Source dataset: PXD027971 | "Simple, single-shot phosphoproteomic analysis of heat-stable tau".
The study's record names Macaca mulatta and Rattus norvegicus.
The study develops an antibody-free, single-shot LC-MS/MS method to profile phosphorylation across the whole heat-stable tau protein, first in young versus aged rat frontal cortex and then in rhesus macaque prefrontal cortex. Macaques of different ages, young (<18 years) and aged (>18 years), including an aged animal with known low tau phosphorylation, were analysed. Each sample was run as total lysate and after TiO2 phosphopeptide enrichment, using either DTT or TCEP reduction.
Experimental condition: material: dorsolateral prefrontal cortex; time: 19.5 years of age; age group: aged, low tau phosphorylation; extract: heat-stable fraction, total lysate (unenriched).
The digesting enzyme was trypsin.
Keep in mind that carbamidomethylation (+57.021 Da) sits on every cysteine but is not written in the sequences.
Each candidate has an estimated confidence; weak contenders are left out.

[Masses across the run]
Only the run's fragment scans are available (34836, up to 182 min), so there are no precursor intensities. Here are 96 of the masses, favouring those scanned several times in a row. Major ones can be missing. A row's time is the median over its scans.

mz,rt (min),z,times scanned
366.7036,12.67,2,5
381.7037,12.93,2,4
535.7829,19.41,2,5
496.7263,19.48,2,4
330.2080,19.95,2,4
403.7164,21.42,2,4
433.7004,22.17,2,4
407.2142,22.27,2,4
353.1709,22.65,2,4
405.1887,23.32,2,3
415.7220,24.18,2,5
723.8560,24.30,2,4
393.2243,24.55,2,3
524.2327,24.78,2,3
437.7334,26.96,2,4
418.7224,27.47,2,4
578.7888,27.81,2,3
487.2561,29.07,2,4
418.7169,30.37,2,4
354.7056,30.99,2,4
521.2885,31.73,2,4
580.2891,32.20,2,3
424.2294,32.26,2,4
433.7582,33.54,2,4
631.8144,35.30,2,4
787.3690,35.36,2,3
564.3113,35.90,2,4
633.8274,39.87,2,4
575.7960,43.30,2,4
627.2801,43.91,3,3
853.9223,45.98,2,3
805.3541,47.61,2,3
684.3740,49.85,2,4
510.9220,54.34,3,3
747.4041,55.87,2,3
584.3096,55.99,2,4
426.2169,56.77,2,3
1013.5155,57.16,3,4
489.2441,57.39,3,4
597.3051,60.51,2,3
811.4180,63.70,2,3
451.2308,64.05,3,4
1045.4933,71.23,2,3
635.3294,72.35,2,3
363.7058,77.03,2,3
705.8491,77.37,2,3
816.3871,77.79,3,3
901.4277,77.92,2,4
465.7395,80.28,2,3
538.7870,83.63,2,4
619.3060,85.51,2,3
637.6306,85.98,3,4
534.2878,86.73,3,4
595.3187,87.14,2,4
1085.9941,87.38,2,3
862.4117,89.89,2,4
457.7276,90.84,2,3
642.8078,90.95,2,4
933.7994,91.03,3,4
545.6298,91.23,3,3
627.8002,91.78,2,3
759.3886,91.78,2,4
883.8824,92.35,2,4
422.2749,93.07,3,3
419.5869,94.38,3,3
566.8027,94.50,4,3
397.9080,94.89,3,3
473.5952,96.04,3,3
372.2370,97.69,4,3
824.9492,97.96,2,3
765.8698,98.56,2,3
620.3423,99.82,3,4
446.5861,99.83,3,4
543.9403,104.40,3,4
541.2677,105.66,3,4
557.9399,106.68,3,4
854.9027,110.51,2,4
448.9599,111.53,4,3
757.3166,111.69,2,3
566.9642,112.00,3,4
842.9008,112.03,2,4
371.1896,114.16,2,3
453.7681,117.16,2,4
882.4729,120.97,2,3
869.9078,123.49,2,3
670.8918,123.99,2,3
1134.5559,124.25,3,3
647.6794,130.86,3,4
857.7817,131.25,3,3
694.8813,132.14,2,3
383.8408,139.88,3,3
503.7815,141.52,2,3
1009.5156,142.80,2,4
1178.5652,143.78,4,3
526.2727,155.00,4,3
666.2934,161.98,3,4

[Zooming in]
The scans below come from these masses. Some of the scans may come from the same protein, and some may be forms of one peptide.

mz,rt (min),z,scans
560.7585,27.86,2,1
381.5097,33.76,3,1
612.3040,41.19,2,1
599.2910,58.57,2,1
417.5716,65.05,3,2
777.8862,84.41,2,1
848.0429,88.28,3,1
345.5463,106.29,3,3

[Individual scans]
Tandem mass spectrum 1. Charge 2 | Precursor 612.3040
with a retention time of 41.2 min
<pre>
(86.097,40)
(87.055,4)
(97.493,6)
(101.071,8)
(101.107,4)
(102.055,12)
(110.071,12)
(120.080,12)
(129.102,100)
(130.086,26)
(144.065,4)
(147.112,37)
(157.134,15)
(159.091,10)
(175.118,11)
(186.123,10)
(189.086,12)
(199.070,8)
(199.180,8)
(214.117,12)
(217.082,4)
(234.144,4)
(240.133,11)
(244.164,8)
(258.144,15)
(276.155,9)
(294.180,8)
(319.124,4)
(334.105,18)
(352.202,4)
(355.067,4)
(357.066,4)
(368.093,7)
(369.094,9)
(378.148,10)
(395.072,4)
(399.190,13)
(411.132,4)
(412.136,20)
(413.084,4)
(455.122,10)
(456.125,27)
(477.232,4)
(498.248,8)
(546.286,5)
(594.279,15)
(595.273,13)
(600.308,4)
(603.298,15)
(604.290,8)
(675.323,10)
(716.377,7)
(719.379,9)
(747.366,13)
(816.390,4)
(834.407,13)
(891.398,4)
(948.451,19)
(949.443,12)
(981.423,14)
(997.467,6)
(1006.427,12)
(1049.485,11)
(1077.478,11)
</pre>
Identified fragments:
86.097 → imm. L/I
87.055 → imm. N
101.107 → imm. K
102.055 → imm. E
120.080 → imm. F
129.102 → y1-H2O
130.086 → y1-NH3
147.112 → y1
258.144 → y2-H2O
276.155 → y2
477.232 → y4
498.248 → y8 2+
600.308 → b5
603.298 → prec-H2O 2+
816.390 → b7-H2O
834.407 → b7
948.451 → b8
Proposed peptide: IDRTNFSNEK
Confidence: 0.99
Protein: Acylphosphatase (ACYP2, A0A1D5RJS7)

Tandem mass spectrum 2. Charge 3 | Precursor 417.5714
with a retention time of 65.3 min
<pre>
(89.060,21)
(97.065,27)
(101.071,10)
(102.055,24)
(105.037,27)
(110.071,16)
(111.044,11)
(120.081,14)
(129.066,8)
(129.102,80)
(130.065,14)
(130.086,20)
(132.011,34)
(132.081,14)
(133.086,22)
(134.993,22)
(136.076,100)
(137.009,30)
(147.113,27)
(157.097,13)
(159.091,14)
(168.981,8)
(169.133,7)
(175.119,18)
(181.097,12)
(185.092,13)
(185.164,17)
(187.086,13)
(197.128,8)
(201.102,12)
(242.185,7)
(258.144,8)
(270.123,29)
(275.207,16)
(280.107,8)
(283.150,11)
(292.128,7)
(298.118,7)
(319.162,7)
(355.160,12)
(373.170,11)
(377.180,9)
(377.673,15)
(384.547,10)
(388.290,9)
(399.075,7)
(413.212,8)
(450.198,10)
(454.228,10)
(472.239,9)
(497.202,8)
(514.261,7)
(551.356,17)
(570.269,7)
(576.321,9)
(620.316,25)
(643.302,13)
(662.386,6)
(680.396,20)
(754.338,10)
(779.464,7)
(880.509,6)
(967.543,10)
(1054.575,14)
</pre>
Identified fragments:
102.055 → imm. E
129.102 → y1-H2O
130.086 → y1-NH3
136.076 → imm. Y
147.113 → y1
169.133 → a2
197.128 → b2
275.207 → y2
373.170 → PSST internal
384.547 → y10 3+
388.290 → y3
454.228 → b5-H2O
472.239 → b5
551.356 → y4
576.321 → y10 2+
662.386 → y5-H2O
680.396 → y5
779.464 → y6
880.509 → y7
967.543 → y8
1054.575 → y9
Proposed peptide: VPSSTVEYLKK
Confidence: 0.99
Protein: Mth938 domain-containing protein (EGK_06711, A0A8J8YAY0)

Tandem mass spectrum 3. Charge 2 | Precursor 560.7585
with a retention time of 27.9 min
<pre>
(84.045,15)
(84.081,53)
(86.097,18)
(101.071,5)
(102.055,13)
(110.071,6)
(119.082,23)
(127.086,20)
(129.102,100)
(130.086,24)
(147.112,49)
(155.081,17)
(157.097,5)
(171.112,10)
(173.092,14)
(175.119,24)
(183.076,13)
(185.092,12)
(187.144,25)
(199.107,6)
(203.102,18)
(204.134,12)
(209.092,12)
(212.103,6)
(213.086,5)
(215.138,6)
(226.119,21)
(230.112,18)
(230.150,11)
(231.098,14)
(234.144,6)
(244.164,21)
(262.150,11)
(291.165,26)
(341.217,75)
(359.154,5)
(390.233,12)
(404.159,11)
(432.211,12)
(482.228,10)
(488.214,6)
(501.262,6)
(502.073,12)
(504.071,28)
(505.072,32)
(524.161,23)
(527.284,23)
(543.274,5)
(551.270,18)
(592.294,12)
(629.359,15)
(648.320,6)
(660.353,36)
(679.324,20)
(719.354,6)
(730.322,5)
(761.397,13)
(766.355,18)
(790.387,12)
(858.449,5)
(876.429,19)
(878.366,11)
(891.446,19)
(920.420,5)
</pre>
Identified fragments:
84.045 → imm. E-H2O
84.081 → imm. K-NH3
102.055 → a1
129.102 → y1-H2O
130.086 → y1-NH3
147.112 → y1
173.092 → a2
183.076 → b2-H2O
204.134 → y2
226.119 → AGP internal
230.112 → a3
291.165 → y3
359.154 → PSSS internal
390.233 → y4
432.211 → y9 2+
592.294 → y6
679.324 → y7
766.355 → y8
920.420 → y10
Proposed peptide: EAGPSSSDVSGK
Confidence: 0.99
Protein: Calmodulin regulated spectrin associated protein 1 (CAMSAP1, A0A5F8AU62)

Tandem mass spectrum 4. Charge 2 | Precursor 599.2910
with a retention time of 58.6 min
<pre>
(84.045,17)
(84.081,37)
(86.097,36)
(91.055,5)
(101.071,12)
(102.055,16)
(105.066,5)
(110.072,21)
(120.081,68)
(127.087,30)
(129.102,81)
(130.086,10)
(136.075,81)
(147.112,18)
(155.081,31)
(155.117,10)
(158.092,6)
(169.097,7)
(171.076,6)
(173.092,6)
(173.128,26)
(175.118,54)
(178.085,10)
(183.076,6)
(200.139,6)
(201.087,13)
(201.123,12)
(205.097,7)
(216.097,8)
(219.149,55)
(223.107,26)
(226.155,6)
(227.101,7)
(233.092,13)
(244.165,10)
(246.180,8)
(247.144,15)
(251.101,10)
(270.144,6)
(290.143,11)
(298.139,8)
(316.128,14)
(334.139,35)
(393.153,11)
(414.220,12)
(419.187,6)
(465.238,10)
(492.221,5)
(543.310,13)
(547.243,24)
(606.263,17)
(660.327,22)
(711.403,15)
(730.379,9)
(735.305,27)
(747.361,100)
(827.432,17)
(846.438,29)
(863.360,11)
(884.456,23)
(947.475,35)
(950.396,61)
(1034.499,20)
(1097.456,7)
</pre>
Identified fragments:
84.045 → imm. E-H2O
86.097 → imm. L/I
101.071 → imm. Q
102.055 → imm. E
136.075 → imm. Y
158.092 → y1-NH3
175.118 → y1
223.107 → a2
233.092 → b2-H2O
251.101 → b2
290.143 → y2
334.139 → b3-H2O
419.187 → y3
465.238 → y8-H2O 2+
547.243 → y4
660.327 → y5
747.361 → y6
846.438 → y7
947.475 → y8
1034.499 → y9
Proposed peptide: YSTVSLQEDR
Confidence: 0.99
Protein: Hyccin PI4KA lipid kinase complex subunit 2 (HYCC2, A0A5F8AFC2)

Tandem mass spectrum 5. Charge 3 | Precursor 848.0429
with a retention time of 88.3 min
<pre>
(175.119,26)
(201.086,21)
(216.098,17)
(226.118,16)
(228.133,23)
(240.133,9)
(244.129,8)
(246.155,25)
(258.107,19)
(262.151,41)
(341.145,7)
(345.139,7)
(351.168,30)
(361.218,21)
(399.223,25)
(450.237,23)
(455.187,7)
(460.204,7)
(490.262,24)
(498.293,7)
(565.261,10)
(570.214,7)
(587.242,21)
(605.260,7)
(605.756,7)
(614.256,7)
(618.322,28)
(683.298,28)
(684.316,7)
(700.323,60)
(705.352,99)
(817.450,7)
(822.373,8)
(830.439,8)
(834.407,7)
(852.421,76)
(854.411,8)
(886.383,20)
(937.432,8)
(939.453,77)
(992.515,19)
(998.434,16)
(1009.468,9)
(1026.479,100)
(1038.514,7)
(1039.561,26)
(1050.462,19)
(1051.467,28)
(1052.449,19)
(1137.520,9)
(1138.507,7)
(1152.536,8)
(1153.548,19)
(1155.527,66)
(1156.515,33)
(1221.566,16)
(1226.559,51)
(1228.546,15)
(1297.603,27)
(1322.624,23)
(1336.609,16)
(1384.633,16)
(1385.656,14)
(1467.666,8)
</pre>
Identified fragments:
175.119 → y1
201.086 → AE internal
216.098 → SQ internal
228.133 → NI internal
258.107 → b3
262.151 → y2
345.139 → b4
361.218 → y3
455.187 → b5-H2O
490.262 → y4
570.214 → b6-NH3
587.242 → b6
618.322 → y5
683.298 → b7-NH3
700.323 → b7
705.352 → y6
834.407 → y7-H2O
852.421 → y7
886.383 → b9
939.453 → y8
1026.479 → y9
1137.520 → y10-H2O
1138.507 → y10-NH3
1155.527 → y10
1226.559 → y11
1297.603 → y12
1384.633 → y13
1467.666 → y14-H2O
Proposed peptide: AADSQNIGEGNTSAAESSFSQEVSR
Confidence: 0.90
Protein: Nucleoprotein TPR (TPR, A0A5F7ZP61)

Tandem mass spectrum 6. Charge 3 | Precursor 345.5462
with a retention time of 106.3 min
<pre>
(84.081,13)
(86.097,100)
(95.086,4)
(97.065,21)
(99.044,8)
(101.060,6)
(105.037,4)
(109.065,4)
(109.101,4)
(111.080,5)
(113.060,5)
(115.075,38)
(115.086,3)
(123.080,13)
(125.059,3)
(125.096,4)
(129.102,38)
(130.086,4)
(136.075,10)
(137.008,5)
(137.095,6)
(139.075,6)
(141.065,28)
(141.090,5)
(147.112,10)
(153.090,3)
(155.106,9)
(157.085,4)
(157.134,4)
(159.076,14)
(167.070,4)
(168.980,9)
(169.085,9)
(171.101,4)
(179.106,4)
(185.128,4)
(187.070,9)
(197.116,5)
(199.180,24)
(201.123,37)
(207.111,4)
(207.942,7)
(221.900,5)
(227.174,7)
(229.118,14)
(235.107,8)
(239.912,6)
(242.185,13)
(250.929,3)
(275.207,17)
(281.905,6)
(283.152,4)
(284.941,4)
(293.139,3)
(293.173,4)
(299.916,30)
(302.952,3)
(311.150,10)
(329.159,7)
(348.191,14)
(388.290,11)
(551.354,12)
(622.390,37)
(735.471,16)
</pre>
Identified fragments:
84.081 → imm. K-NH3
86.097 → imm. L/I
129.102 → y1-H2O
130.086 → y1-NH3
136.075 → imm. Y
147.112 → y1
159.076 → a2
187.070 → b2
275.207 → y2
348.191 → IAY internal
388.290 → y3
551.354 → y4
622.390 → y5
735.471 → y6
Proposed peptide: ADLIAYLKK
Confidence: 0.99
Protein: Cytochrome c (CYCS, P00002)

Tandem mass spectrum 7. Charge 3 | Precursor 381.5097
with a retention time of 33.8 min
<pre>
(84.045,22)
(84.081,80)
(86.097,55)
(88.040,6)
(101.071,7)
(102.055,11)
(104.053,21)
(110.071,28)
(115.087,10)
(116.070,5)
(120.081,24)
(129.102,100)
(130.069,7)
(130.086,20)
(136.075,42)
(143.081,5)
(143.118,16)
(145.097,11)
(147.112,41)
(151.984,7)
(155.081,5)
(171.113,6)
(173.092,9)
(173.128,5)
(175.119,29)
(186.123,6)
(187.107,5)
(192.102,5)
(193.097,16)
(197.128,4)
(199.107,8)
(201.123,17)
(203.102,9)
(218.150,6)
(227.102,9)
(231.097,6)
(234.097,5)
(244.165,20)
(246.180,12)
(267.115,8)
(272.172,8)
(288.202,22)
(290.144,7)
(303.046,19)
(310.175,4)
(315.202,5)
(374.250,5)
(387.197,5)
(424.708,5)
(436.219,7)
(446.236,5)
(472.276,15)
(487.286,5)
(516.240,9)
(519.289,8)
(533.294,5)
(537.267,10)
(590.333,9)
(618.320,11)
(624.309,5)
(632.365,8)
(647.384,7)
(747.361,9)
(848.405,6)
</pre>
Identified fragments:
84.045 → imm. E-H2O
84.081 → imm. K-NH3
88.040 → imm. D
102.055 → imm. E
104.053 → imm. M
129.102 → y1-H2O
130.086 → y1-NH3
136.075 → imm. Y
147.112 → y1
267.115 → a2
374.250 → y3
424.708 → y7 2+
618.320 → y5
747.361 → y6
848.405 → y7
Proposed peptide: MYTEDEARK
Confidence: 0.99
Protein: Acylphosphatase (ACYP2, A0A1D5RJS7)

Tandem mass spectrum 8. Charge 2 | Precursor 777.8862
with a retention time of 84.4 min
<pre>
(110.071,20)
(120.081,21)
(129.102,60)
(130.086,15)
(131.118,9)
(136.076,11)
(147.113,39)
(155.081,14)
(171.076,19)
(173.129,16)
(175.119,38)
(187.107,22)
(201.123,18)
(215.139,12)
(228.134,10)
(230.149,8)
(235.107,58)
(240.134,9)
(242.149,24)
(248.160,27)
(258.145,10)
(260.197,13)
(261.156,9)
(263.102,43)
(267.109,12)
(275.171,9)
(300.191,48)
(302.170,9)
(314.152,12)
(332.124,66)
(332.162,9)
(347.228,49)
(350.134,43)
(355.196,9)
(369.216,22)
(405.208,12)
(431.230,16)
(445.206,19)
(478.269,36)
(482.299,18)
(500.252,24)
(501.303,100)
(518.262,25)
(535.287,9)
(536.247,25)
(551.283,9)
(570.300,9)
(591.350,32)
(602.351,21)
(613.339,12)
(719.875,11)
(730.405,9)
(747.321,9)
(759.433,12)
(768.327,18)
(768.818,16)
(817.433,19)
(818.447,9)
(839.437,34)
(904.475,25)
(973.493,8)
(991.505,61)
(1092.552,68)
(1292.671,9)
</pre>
Identified fragments:
120.081 → imm. F
129.102 → y1-H2O
130.086 → y1-NH3
147.113 → y1
155.081 → PG internal
173.129 → SL-CO internal
201.123 → SL internal
215.139 → LT internal
230.149 → y2-H2O
235.107 → a2
240.134 → GVT-H2O internal
248.160 → y2
258.145 → GVT internal
263.102 → b2
302.170 → SLT internal
332.124 → b3-H2O
347.228 → y3
350.134 → b3
355.196 → TPGV internal
445.206 → b4-H2O
501.303 → y5
602.351 → y6
730.405 → y7
817.433 → y8
904.475 → y9
973.493 → y10-H2O
991.505 → y10
1092.552 → y11
1292.671 → y13
Proposed peptide: DFSLTSSSQTPGVTK
Confidence: 0.99
Protein: Podocalyxin like 2 (PODXL2, F7HLV3)

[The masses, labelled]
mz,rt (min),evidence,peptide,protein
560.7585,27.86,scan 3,EAGPSSSDVSGK,CAMSAP1
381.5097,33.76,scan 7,MYTEDEARK,ACYP2
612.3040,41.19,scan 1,IDRTNFSNEK,ACYP2
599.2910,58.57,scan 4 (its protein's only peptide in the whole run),YSTVSLQEDR,HYCC2 (rests on one peptide)
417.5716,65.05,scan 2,VPSSTVEYLKK,Mth938 domain-containing protein (A0A8J8YAY0)
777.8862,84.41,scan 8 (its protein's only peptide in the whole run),DFSLTSSSQTPGVTK,PODXL2 (rests on one peptide)
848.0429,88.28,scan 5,AADSQNIGEGNTSAAESSFSQEVSR,TPR
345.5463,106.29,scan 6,ADLIAYLKK,CYCS

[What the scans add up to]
- Scans 1 and 7: 2 peptides of Acylphosphatase (ACYP2, A0A1D5RJS7). These scans cover residues 53-61 and 104-113 of its 127 residues.